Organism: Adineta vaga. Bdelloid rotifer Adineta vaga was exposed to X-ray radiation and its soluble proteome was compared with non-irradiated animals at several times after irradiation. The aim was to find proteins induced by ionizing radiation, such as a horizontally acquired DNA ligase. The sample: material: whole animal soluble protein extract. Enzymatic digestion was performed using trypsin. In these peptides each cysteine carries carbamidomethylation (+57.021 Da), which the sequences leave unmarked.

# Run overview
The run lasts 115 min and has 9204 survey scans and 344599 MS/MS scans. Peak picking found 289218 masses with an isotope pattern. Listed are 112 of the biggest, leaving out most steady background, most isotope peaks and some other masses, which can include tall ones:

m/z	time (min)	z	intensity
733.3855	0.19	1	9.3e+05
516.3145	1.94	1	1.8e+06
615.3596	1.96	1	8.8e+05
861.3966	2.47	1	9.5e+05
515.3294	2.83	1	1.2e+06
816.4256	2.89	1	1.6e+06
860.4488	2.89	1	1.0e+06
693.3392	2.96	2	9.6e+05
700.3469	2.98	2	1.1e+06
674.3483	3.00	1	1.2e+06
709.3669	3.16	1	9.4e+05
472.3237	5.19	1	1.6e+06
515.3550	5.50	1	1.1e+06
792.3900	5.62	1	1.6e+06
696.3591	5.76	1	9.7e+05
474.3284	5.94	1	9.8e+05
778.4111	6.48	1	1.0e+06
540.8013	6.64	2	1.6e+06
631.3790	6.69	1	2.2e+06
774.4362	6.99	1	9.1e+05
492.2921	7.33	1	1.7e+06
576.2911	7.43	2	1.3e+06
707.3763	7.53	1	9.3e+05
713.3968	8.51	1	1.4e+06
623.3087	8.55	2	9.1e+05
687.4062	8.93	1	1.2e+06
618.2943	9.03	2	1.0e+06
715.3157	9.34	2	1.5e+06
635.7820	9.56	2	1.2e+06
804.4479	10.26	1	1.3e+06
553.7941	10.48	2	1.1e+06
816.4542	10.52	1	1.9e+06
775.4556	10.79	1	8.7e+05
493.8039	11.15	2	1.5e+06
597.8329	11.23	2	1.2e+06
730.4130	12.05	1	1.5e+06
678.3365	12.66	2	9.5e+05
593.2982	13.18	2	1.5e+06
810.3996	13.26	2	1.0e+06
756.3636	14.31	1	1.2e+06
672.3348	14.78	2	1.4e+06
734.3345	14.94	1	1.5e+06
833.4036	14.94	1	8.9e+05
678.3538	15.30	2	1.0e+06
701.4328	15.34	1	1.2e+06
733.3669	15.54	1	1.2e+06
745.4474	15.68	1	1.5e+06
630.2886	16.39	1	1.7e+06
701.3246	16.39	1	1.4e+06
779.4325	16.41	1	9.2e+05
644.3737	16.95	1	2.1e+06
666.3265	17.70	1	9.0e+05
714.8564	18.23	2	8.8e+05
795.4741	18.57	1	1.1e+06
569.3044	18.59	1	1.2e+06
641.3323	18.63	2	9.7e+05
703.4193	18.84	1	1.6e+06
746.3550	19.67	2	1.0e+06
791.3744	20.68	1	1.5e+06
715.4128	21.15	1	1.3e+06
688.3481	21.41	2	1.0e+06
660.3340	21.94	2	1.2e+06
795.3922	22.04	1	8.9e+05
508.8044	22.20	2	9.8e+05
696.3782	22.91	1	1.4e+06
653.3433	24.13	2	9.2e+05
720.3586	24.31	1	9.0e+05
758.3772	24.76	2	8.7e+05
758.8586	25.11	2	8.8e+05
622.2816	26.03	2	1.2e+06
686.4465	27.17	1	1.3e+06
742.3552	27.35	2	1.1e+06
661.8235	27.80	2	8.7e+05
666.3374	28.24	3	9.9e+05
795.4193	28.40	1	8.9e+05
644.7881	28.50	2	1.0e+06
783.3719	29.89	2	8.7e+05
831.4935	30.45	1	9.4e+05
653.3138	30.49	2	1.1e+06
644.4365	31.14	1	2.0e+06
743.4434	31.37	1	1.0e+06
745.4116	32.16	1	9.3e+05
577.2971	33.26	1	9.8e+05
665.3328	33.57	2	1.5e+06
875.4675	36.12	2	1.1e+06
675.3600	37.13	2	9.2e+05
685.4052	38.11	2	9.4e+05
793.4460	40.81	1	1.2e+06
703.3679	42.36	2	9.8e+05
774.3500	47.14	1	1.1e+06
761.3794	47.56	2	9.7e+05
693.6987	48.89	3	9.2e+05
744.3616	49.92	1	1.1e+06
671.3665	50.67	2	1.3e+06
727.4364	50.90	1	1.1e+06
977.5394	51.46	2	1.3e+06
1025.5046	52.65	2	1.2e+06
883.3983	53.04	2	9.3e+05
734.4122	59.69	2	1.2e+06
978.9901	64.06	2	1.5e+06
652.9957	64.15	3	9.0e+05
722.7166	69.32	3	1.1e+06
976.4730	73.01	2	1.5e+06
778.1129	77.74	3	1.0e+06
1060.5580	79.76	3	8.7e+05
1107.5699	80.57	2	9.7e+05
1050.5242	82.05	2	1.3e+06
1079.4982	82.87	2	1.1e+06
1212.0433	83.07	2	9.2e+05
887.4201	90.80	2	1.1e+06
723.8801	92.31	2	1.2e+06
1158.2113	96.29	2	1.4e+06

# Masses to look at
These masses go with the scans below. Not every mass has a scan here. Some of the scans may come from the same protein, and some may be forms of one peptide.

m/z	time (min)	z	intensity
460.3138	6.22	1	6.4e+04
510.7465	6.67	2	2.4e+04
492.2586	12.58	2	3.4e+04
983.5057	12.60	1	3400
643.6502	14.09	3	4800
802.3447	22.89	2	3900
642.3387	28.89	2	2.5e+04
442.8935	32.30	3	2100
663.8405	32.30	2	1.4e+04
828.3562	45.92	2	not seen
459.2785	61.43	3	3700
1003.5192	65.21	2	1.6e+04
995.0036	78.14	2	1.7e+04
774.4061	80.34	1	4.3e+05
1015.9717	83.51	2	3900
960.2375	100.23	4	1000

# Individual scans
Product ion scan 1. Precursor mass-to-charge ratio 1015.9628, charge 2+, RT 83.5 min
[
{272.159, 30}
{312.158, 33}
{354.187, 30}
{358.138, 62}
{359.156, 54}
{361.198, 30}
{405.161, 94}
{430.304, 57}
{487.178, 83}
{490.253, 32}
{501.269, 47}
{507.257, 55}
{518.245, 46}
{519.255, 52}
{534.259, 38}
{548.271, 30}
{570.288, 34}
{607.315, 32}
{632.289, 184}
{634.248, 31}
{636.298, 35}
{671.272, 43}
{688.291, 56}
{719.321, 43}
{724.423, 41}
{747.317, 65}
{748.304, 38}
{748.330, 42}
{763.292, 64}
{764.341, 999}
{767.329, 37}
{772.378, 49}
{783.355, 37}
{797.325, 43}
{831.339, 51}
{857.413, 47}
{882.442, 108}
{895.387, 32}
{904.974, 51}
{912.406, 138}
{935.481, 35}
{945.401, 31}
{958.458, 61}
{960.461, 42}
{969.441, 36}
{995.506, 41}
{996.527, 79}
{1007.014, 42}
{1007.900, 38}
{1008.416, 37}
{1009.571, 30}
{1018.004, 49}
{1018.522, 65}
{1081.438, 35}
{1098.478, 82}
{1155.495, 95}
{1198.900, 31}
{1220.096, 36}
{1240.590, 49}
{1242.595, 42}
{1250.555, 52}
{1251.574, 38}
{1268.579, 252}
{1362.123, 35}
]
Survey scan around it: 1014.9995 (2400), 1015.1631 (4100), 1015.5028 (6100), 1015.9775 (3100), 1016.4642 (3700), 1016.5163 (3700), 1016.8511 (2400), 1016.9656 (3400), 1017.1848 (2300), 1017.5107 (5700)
Candidate: NNEEFECIICCELIGK as its M+3 isotope (40%)
Assigned peaks: 358.138 -> b3, 430.304 -> y4, 487.178 -> b4, 634.248 -> b5, 763.292 -> b6

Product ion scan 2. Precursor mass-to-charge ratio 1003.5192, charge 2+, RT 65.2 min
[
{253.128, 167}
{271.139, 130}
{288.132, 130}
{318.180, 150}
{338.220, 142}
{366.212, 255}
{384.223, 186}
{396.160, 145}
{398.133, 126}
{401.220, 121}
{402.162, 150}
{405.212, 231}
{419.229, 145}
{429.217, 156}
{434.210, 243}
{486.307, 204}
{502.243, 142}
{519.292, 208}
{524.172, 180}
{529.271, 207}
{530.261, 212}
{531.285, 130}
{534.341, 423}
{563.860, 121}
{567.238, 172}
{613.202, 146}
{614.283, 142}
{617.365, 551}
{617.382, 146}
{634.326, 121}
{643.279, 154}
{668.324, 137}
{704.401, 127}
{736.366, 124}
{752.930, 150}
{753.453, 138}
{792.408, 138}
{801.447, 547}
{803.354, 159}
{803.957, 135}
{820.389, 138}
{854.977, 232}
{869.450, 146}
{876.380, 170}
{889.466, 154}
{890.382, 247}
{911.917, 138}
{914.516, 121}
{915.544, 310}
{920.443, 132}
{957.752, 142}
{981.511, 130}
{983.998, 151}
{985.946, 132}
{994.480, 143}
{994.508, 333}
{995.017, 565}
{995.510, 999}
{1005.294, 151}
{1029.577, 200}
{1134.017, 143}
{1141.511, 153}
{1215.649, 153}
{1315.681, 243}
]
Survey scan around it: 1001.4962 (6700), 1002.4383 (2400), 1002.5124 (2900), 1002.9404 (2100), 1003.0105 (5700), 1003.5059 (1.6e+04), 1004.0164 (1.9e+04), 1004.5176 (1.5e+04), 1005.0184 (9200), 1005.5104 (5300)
Candidate: QAAIYSGTDANLPSPPYIK (90%)
Assigned peaks: 253.128 -> b3-H2O, 271.139 -> b3, 366.212 -> b4-H2O, 384.223 -> b4, 402.162 -> int. TDAN, 419.229 -> int. AAIY, 529.271 -> b5-H2O, 530.261 -> b5-NH3, 617.365 -> y5, 704.401 -> y6, 801.447 -> y7, 890.382 -> b9-NH3, 994.508 -> precursor-H2O²⁺, 995.017 -> precursor-H2O²⁺ 13C, 995.510 -> precursor-H2O²⁺ 13C2, 1315.681 -> y12

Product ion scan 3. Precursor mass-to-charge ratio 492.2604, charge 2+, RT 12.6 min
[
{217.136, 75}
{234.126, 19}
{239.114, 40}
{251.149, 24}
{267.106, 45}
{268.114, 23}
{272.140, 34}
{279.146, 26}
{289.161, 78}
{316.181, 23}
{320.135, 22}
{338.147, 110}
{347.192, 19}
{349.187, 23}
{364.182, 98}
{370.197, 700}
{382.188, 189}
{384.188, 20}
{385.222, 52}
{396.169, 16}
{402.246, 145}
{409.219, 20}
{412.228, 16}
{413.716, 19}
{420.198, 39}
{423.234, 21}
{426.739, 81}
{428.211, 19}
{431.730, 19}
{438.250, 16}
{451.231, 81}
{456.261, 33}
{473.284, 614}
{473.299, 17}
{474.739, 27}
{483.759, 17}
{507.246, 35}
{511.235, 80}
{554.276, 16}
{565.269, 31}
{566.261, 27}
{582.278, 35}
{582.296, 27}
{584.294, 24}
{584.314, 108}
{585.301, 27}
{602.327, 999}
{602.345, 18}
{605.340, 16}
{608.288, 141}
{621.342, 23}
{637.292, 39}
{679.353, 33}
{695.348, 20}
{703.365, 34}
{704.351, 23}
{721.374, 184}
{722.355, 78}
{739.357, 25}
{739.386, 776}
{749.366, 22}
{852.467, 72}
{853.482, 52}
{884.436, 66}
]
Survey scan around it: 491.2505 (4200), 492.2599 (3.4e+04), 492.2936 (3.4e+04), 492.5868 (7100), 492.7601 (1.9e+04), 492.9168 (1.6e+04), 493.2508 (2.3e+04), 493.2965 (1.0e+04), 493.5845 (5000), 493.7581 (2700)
Candidate: MIHEALGGR (99%)
Assigned peaks: 217.136 -> a2, 251.149 -> int. IH, 289.161 -> y3, 320.135 -> int. HEA-H2O, 338.147 -> int. HEA, 364.182 -> b3-H2O, 370.197 -> y7²⁺, 382.188 -> b3, 385.222 -> y4-NH3, 402.246 -> y4, 426.739 -> y8²⁺, 451.231 -> int. IHEA, 456.261 -> y5-NH3, 473.284 -> y5, 511.235 -> b4, 554.276 -> a5, 582.278 -> b5, 584.314 -> y6-H2O, 585.301 -> y6-NH3, 602.327 -> y6, 695.348 -> b6, 721.374 -> y7-H2O, 722.355 -> y7-NH3, 739.386 -> y7, 852.467 -> y8

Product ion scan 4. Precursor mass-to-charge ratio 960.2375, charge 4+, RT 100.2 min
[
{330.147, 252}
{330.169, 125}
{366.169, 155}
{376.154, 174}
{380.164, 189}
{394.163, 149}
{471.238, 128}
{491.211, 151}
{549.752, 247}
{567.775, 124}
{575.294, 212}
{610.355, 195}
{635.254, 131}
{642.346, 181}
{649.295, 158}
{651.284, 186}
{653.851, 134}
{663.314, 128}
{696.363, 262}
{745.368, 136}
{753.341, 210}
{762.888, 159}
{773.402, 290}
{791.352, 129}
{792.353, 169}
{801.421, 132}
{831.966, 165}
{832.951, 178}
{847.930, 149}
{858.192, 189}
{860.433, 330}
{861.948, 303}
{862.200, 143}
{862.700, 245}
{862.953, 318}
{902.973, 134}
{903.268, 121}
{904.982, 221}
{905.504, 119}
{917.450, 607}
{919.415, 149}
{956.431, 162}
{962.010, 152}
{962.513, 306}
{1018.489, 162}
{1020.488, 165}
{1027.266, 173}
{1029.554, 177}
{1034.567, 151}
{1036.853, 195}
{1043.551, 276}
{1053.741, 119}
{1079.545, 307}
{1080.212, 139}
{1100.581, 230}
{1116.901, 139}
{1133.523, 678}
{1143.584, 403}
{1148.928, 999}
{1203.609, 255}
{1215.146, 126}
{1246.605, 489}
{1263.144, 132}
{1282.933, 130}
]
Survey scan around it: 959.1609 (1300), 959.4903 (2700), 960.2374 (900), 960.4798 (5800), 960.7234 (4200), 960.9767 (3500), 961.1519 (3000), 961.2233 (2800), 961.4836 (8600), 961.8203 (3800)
Candidate: no reliable match

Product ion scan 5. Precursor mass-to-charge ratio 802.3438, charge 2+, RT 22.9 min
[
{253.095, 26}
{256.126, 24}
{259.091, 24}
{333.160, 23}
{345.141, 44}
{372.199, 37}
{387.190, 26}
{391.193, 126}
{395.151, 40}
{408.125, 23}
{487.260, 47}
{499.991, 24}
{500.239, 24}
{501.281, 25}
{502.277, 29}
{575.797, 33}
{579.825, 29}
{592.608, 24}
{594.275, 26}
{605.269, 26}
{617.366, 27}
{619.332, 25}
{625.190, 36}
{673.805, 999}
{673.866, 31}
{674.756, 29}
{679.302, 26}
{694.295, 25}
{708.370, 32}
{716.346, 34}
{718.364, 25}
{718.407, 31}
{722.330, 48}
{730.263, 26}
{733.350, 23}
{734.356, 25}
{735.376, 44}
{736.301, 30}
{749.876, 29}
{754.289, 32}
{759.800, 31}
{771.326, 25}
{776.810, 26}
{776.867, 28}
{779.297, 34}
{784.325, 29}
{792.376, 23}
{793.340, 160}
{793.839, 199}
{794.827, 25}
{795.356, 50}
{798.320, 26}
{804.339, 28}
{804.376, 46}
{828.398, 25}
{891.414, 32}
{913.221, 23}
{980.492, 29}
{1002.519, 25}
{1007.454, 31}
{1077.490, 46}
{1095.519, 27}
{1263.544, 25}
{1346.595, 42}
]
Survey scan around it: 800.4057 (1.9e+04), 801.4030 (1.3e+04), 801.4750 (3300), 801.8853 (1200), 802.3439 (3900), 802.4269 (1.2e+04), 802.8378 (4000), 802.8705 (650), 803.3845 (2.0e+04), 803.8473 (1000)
Candidate: CPHDDCTTIISER (45%)
Assigned peaks: 253.095 -> int. HD, 391.193 -> y3, 395.151 -> b3, 487.260 -> y4-NH3, 605.269 -> y10²⁺, 617.366 -> y5, 673.805 -> y11²⁺, 718.407 -> y6, 722.330 -> y12²⁺, 793.340 -> precursor-H2O²⁺, 793.839 -> precursor-NH3²⁺, 1077.490 -> y9-NH3, 1346.595 -> y11

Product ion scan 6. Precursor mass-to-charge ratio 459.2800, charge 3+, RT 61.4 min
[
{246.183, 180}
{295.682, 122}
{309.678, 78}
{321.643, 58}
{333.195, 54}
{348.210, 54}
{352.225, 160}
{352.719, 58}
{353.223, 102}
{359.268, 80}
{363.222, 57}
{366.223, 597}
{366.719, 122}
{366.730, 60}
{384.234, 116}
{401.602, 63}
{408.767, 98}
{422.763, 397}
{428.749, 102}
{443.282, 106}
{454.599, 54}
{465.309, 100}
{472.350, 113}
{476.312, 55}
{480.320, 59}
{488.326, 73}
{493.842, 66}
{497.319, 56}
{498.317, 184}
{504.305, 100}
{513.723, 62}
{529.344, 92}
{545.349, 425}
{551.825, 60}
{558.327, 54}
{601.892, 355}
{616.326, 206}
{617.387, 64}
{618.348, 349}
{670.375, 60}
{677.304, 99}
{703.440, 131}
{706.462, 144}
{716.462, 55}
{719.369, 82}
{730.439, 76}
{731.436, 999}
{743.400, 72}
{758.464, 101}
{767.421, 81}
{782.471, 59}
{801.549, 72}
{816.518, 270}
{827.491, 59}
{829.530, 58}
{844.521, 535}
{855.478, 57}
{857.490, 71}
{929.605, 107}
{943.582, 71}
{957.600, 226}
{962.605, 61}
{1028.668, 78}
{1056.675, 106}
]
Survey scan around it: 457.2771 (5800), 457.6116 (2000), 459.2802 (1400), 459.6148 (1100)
Candidate: (ac)-MLNIRPHLLVK (99%)
Assigned peaks: 246.183 -> y2, 359.268 -> y3, 472.350 -> y4, 488.326 -> y8²⁺, 545.349 -> y9²⁺, 601.892 -> y10²⁺, 670.375 -> b5, 706.462 -> y6, 767.421 -> b6

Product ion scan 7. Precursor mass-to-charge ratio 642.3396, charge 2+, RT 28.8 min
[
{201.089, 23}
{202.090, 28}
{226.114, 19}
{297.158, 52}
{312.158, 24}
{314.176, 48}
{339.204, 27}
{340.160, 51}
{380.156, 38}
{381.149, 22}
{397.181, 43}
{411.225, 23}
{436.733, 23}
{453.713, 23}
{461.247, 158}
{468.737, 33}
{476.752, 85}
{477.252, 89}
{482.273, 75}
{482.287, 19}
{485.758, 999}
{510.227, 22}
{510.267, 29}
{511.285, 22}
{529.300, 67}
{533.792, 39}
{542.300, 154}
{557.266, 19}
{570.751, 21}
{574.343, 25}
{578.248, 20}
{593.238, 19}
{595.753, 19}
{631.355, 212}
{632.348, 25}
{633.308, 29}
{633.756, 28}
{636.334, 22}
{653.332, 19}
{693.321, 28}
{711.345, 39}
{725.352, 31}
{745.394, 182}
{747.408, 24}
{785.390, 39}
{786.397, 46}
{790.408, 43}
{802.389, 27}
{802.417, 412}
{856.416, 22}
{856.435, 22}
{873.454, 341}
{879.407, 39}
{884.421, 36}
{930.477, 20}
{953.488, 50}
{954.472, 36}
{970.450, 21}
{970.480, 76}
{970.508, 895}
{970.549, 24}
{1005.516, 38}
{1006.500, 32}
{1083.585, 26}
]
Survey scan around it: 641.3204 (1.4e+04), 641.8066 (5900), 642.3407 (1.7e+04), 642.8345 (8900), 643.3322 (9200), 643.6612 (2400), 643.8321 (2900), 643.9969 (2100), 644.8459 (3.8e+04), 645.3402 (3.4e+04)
Candidate: AEIPGANGITNAR (70%); or AEIPAGNGITNAR (20%); or AELPGANGITNAR (5%)
Assigned peaks (best match): 201.089 -> b2, 314.176 -> b3, 339.204 -> int. IPGA, 340.160 -> int. PGAN, 397.181 -> int. PGANG, 411.225 -> b4, 461.247 -> y4, 476.752 -> y10-H2O²⁺, 477.252 -> y10-NH3²⁺, 485.758 -> y10²⁺, 510.267 -> int. PGANGI, 533.792 -> y11-NH3²⁺, 542.300 -> y11²⁺, 631.355 -> y6, 653.332 -> b7, 693.321 -> b8-NH3, 745.394 -> y7, 856.435 -> y9-NH3, 873.454 -> y9, 953.488 -> y10-NH3, 970.508 -> y10, 1083.585 -> y11

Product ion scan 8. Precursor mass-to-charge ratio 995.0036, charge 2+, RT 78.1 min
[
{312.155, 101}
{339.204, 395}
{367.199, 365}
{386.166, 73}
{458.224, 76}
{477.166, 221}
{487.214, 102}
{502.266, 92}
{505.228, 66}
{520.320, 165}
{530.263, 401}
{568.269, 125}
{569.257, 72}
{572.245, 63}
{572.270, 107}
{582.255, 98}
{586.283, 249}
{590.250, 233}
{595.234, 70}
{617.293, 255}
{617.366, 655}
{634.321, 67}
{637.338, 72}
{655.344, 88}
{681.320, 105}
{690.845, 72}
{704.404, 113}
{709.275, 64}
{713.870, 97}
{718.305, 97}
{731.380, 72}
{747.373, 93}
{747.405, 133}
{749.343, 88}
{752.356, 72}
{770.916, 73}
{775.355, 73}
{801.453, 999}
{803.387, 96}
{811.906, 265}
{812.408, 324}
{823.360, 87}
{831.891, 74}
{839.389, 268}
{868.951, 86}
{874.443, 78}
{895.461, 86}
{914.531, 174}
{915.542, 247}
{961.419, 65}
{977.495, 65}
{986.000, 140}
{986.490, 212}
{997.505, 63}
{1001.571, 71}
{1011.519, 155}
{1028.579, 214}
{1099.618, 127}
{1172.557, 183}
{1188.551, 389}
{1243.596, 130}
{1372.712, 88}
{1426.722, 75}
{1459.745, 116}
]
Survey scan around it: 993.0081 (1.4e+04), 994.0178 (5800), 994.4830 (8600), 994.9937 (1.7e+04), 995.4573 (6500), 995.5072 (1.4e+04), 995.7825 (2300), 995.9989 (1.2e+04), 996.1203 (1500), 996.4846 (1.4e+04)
Compared with scan 2, this peptide measures about 17.03 Da lighter. Shared peaks include that scan's y5, y6 and y7. Shifted by that mass: that scan's b4 to 367.199.
Candidate: (pyro)-QAAIYSGTDANLPSPPYIK (99%)
Assigned peaks: 339.204 -> a4, 367.199 -> b4, 502.266 -> a5, 520.320 -> y4, 530.263 -> b5, 617.293 -> b6, 617.366 -> y5, 655.344 -> int. PSPPYI, 704.404 -> y6, 747.373 -> a8, 775.355 -> b8, 801.453 -> y7, 803.387 -> y15-NH3²⁺, 811.906 -> y15²⁺, 812.408 -> y15²⁺ 13C, 895.461 -> y17-NH3²⁺, 914.531 -> y8, 961.419 -> b10, 986.000 -> precursor-H2O²⁺, 986.490 -> precursor-NH3²⁺, 1028.579 -> y9, 1099.618 -> y10, 1188.551 -> b12, 1372.712 -> y13, 1459.745 -> y14

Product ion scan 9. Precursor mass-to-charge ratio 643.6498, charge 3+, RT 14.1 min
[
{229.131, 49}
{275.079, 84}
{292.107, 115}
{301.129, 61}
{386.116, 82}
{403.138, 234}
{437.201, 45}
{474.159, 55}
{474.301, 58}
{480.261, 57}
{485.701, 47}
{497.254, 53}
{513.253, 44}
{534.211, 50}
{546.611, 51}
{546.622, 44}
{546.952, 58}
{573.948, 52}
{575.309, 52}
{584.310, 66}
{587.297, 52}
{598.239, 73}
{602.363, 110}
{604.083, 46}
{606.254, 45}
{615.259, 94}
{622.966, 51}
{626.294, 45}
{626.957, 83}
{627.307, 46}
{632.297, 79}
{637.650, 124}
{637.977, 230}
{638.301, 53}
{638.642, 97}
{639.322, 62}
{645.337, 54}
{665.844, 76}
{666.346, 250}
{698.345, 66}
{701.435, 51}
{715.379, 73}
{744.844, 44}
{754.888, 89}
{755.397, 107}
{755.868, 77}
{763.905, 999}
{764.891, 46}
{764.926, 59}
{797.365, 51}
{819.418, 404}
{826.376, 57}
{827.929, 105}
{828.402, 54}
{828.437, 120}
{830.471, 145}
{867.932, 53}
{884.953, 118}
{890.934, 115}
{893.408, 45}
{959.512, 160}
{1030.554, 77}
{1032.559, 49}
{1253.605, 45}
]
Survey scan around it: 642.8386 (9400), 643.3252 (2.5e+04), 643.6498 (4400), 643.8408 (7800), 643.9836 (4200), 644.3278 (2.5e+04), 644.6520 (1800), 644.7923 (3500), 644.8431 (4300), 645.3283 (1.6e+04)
Candidate: unknown

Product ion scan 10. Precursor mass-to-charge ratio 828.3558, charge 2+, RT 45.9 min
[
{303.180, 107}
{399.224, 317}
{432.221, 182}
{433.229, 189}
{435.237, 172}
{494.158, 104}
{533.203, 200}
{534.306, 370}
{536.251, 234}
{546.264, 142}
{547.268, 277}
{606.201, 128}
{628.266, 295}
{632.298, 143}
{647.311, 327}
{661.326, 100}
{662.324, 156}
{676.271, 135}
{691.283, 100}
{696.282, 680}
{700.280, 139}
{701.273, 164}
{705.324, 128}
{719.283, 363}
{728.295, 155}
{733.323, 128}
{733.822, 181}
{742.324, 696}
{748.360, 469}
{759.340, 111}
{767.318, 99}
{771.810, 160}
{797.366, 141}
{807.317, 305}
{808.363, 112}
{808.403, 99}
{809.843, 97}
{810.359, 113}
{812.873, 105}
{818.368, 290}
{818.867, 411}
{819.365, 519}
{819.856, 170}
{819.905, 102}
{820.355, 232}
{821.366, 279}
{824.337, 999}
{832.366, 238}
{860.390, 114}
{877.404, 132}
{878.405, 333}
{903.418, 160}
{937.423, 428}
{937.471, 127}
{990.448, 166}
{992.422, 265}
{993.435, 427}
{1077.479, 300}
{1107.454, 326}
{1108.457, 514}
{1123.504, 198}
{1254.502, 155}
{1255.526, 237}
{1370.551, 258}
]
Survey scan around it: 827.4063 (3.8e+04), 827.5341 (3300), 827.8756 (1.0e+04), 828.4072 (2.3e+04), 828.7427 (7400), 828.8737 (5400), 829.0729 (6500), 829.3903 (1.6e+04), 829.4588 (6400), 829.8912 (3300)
Candidate: LSGCDWLQCTQCK (99%)
Assigned peaks: 533.203 -> b5, 536.251 -> y4, 691.283 -> a6, 696.282 -> y5, 701.273 -> b6-H2O, 719.283 -> b6, 728.295 -> y11²⁺, 771.810 -> y12²⁺, 807.317 -> y6-NH3, 824.337 -> y6, 832.366 -> b7, 937.423 -> y7, 1123.504 -> y8
Probably co-isolated: MSTFLSSGDVEAQER [z=2] - 432.221 -> y3, 632.298 -> y5, 903.418 -> y8, 990.448 -> y9, 1077.479 -> y10

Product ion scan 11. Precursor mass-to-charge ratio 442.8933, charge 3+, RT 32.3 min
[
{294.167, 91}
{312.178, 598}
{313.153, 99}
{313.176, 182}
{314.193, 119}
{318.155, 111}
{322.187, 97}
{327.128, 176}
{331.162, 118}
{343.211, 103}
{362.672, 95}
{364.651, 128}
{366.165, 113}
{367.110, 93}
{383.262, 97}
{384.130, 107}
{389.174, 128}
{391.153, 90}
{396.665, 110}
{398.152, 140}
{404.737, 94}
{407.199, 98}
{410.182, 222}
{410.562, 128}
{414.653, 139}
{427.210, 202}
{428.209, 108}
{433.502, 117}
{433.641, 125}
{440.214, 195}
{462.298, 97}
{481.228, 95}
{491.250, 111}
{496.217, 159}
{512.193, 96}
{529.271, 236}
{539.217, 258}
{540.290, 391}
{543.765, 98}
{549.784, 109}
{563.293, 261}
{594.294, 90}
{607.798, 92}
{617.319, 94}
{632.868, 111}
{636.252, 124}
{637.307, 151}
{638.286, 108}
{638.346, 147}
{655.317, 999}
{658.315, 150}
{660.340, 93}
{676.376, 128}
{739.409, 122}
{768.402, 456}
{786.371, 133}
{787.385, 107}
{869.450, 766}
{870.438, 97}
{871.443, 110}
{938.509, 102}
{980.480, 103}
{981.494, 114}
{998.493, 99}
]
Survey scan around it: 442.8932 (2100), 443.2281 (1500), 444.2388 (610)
Candidate: LDTQTIDIDHR (99%)
Assigned peaks: 294.167 -> y2-H2O, 312.178 -> y2, 313.153 -> int. TQT-H2O, 331.162 -> int. TQT, 410.182 -> y3-NH3, 427.210 -> y3, 440.214 -> b4-H2O, 540.290 -> y4, 549.784 -> y9²⁺, 637.307 -> y5-H2O, 638.286 -> y5-NH3, 655.317 -> y5, 768.402 -> y6, 787.385 -> b7, 869.450 -> y7, 980.480 -> y8-NH3

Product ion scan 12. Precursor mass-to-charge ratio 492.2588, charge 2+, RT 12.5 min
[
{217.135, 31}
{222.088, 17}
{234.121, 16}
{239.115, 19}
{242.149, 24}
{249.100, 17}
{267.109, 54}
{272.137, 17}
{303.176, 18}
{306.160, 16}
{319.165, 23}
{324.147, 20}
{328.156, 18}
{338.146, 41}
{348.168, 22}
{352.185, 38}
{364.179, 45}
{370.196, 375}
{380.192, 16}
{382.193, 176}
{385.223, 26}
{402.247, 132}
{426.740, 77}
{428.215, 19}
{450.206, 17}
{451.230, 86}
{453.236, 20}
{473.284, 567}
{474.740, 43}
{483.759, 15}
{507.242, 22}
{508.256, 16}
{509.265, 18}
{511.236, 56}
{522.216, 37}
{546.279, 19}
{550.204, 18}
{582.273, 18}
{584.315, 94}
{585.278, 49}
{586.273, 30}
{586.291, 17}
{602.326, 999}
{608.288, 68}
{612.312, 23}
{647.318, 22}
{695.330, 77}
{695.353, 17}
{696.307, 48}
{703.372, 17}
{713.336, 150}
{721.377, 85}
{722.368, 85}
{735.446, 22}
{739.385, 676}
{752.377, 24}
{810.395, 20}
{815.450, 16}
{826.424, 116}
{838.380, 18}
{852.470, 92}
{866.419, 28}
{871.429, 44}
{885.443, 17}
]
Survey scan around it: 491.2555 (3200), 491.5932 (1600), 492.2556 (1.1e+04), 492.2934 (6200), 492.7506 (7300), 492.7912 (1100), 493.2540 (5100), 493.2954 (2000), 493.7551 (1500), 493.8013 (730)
The same precursor as scan 3 and at about the same time. The peaks in common include that scan's b6, y4, y5, y6, y7, y7²⁺, y8 and y8²⁺.
Candidate: MIHEALGGR (99%)
Assigned peaks: 217.135 -> a2, 239.115 -> int. HE-CO, 242.149 -> int. ALG, 249.100 -> int. HE-H2O, 267.109 -> int. HE, 272.137 -> y3-NH3, 338.146 -> int. HEA, 364.179 -> b3-H2O, 370.196 -> y7²⁺, 380.192 -> int. IHE, 382.193 -> b3, 385.223 -> y4-NH3, 402.247 -> y4, 426.740 -> y8²⁺, 451.230 -> int. IHEA, 473.284 -> y5, 511.236 -> b4, 582.273 -> b5, 584.315 -> y6-H2O, 602.326 -> y6, 695.353 -> b6, 721.377 -> y7-H2O, 739.385 -> y7, 752.377 -> b7, 852.470 -> y8

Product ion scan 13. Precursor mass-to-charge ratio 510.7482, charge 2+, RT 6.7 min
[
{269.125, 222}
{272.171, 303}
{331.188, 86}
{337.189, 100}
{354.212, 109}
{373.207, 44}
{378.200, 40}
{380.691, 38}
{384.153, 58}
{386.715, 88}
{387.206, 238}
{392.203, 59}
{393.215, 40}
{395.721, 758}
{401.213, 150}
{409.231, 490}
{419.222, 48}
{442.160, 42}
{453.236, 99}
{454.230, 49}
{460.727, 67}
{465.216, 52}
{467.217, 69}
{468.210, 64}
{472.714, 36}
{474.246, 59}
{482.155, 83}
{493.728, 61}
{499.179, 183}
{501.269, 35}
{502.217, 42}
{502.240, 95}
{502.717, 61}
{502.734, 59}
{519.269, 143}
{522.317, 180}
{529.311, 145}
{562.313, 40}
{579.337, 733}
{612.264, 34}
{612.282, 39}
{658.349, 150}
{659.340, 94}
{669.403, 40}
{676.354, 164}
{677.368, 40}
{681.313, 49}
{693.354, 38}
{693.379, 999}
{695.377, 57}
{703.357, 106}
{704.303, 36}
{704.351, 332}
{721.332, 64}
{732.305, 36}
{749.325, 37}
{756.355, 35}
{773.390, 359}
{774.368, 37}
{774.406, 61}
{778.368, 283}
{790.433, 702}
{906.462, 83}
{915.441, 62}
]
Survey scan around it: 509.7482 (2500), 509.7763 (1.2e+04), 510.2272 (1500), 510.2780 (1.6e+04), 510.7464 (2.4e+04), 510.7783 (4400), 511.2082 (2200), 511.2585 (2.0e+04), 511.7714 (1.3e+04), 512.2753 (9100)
Candidate: DDPNGIHPR (99%)
Assigned peaks: 269.125 -> int. PNG, 272.171 -> y2, 384.153 -> int. DPNG, 387.206 -> y7-NH3²⁺, 392.203 -> y3-NH3, 395.721 -> y7²⁺, 409.231 -> y3, 442.160 -> b4, 453.236 -> y8²⁺, 482.155 -> b5-NH3, 499.179 -> b5, 502.240 -> precursor-NH3²⁺, 519.269 -> int. PNGIH, 522.317 -> y4, 562.313 -> y5-NH3, 579.337 -> y5, 612.264 -> b6, 676.354 -> y6-NH3, 693.379 -> y6, 721.332 -> a7, 732.305 -> b7-NH3, 749.325 -> b7, 790.433 -> y7

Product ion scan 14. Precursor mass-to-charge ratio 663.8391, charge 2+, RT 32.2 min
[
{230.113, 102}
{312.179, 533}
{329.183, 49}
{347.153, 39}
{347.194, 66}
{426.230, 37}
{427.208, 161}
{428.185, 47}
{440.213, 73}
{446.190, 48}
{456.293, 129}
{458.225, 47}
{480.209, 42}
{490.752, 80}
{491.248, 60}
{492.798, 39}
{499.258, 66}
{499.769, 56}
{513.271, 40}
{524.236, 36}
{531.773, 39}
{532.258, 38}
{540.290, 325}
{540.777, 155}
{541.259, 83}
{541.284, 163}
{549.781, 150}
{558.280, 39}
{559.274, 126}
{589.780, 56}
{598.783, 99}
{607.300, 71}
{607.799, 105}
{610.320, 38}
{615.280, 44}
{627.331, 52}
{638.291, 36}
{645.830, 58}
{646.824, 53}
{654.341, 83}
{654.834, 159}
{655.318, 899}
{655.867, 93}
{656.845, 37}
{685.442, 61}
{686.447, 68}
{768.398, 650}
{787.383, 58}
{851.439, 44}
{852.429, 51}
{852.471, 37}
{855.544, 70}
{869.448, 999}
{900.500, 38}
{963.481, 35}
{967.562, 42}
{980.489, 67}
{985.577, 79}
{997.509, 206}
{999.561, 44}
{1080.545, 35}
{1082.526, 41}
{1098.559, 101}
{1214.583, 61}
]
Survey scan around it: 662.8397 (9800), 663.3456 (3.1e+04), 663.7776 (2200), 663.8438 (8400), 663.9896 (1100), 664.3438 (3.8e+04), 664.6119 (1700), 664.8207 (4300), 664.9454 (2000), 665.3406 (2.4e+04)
Same neutral mass as scan 11, at another charge and at about the same time. The peaks in common include that scan's b7, y2, y3, y4, y5, y6, y7 and y9²⁺.
Candidate: LDTQTIDIDHR (99%)
Assigned peaks: 230.113 -> int. TQ, 312.179 -> y2, 427.208 -> y3, 440.213 -> b4-H2O, 446.190 -> int. DTQT, 458.225 -> b4, 499.258 -> y8²⁺, 540.290 -> y4, 540.777 -> y9-H2O²⁺, 541.259 -> b5-H2O, 541.284 -> y9-H2O²⁺ 13C, 549.781 -> y9²⁺, 559.274 -> b5, 598.783 -> y10-NH3²⁺, 607.300 -> y10²⁺, 607.799 -> y10²⁺ 13C, 638.291 -> y5-NH3, 654.341 -> b6-H2O, 654.834 -> precursor-H2O²⁺, 655.318 -> y5, 768.398 -> y6, 787.383 -> b7, 851.439 -> y7-H2O, 852.429 -> y7-NH3, 869.448 -> y7, 980.489 -> y8-NH3, 997.509 -> y8, 1080.545 -> y9-H2O, 1098.559 -> y9

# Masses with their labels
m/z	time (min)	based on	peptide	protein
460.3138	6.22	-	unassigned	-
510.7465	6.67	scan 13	DDPNGIHPR	Sialate O-acetylesterase domain-containing protein (A0A814FSI2)
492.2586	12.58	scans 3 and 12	MIHEALGGR	Sialate O-acetylesterase domain-containing protein (A0A814FSI2)
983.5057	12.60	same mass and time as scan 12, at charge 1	MIHEALGGR	Sialate O-acetylesterase domain-containing protein (A0A814FSI2)
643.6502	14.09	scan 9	unassigned	-
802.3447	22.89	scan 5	CPHDDCTTIISER (only a guess)	a variant or close relative of RanBP-type and C3HC4-type zinc finger-containing protein 1 (A0A814JYS5), if the peptide is right
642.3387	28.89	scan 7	AEIPGANGITNAR (uncertain)	Beta-lactamase-related domain-containing protein (A0A816A8J7), if the peptide is right
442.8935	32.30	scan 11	LDTQTIDIDHR	Beta-lactamase-related domain-containing protein (A0A816A8J7)
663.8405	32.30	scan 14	LDTQTIDIDHR	Beta-lactamase-related domain-containing protein (A0A816A8J7)
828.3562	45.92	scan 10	LSGCDWLQCTQCK	RanBP-type and C3HC4-type zinc finger-containing protein 1 (A0A814JYS5)
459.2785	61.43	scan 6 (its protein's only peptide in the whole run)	(ac)-MLNIRPHLLVK	GDT1 family protein (A0A814UEG7) (rests on one peptide)
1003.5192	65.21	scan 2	QAAIYSGTDANLPSPPYIK	Sialate O-acetylesterase domain-containing protein (A0A814FSI2)
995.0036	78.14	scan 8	(pyro)-QAAIYSGTDANLPSPPYIK	Sialate O-acetylesterase domain-containing protein (A0A814FSI2)
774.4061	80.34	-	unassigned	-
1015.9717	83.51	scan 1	NNEEFECIICCELIGK as its M+3 isotope (only a guess)	RanBP-type and C3HC4-type zinc finger-containing protein 1 (A0A814JYS5), if the peptide is right
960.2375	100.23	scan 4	unassigned	-

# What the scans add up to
- Scans 2, 3, 8, 12 and 13: 3 peptides of Sialate O-acetylesterase domain-containing protein (XAT740_LOCUS12347, A0A814FSI2, Adineta ricciae). These scans cover residues 233-241, 407-415 and 531-549 of its 551 residues.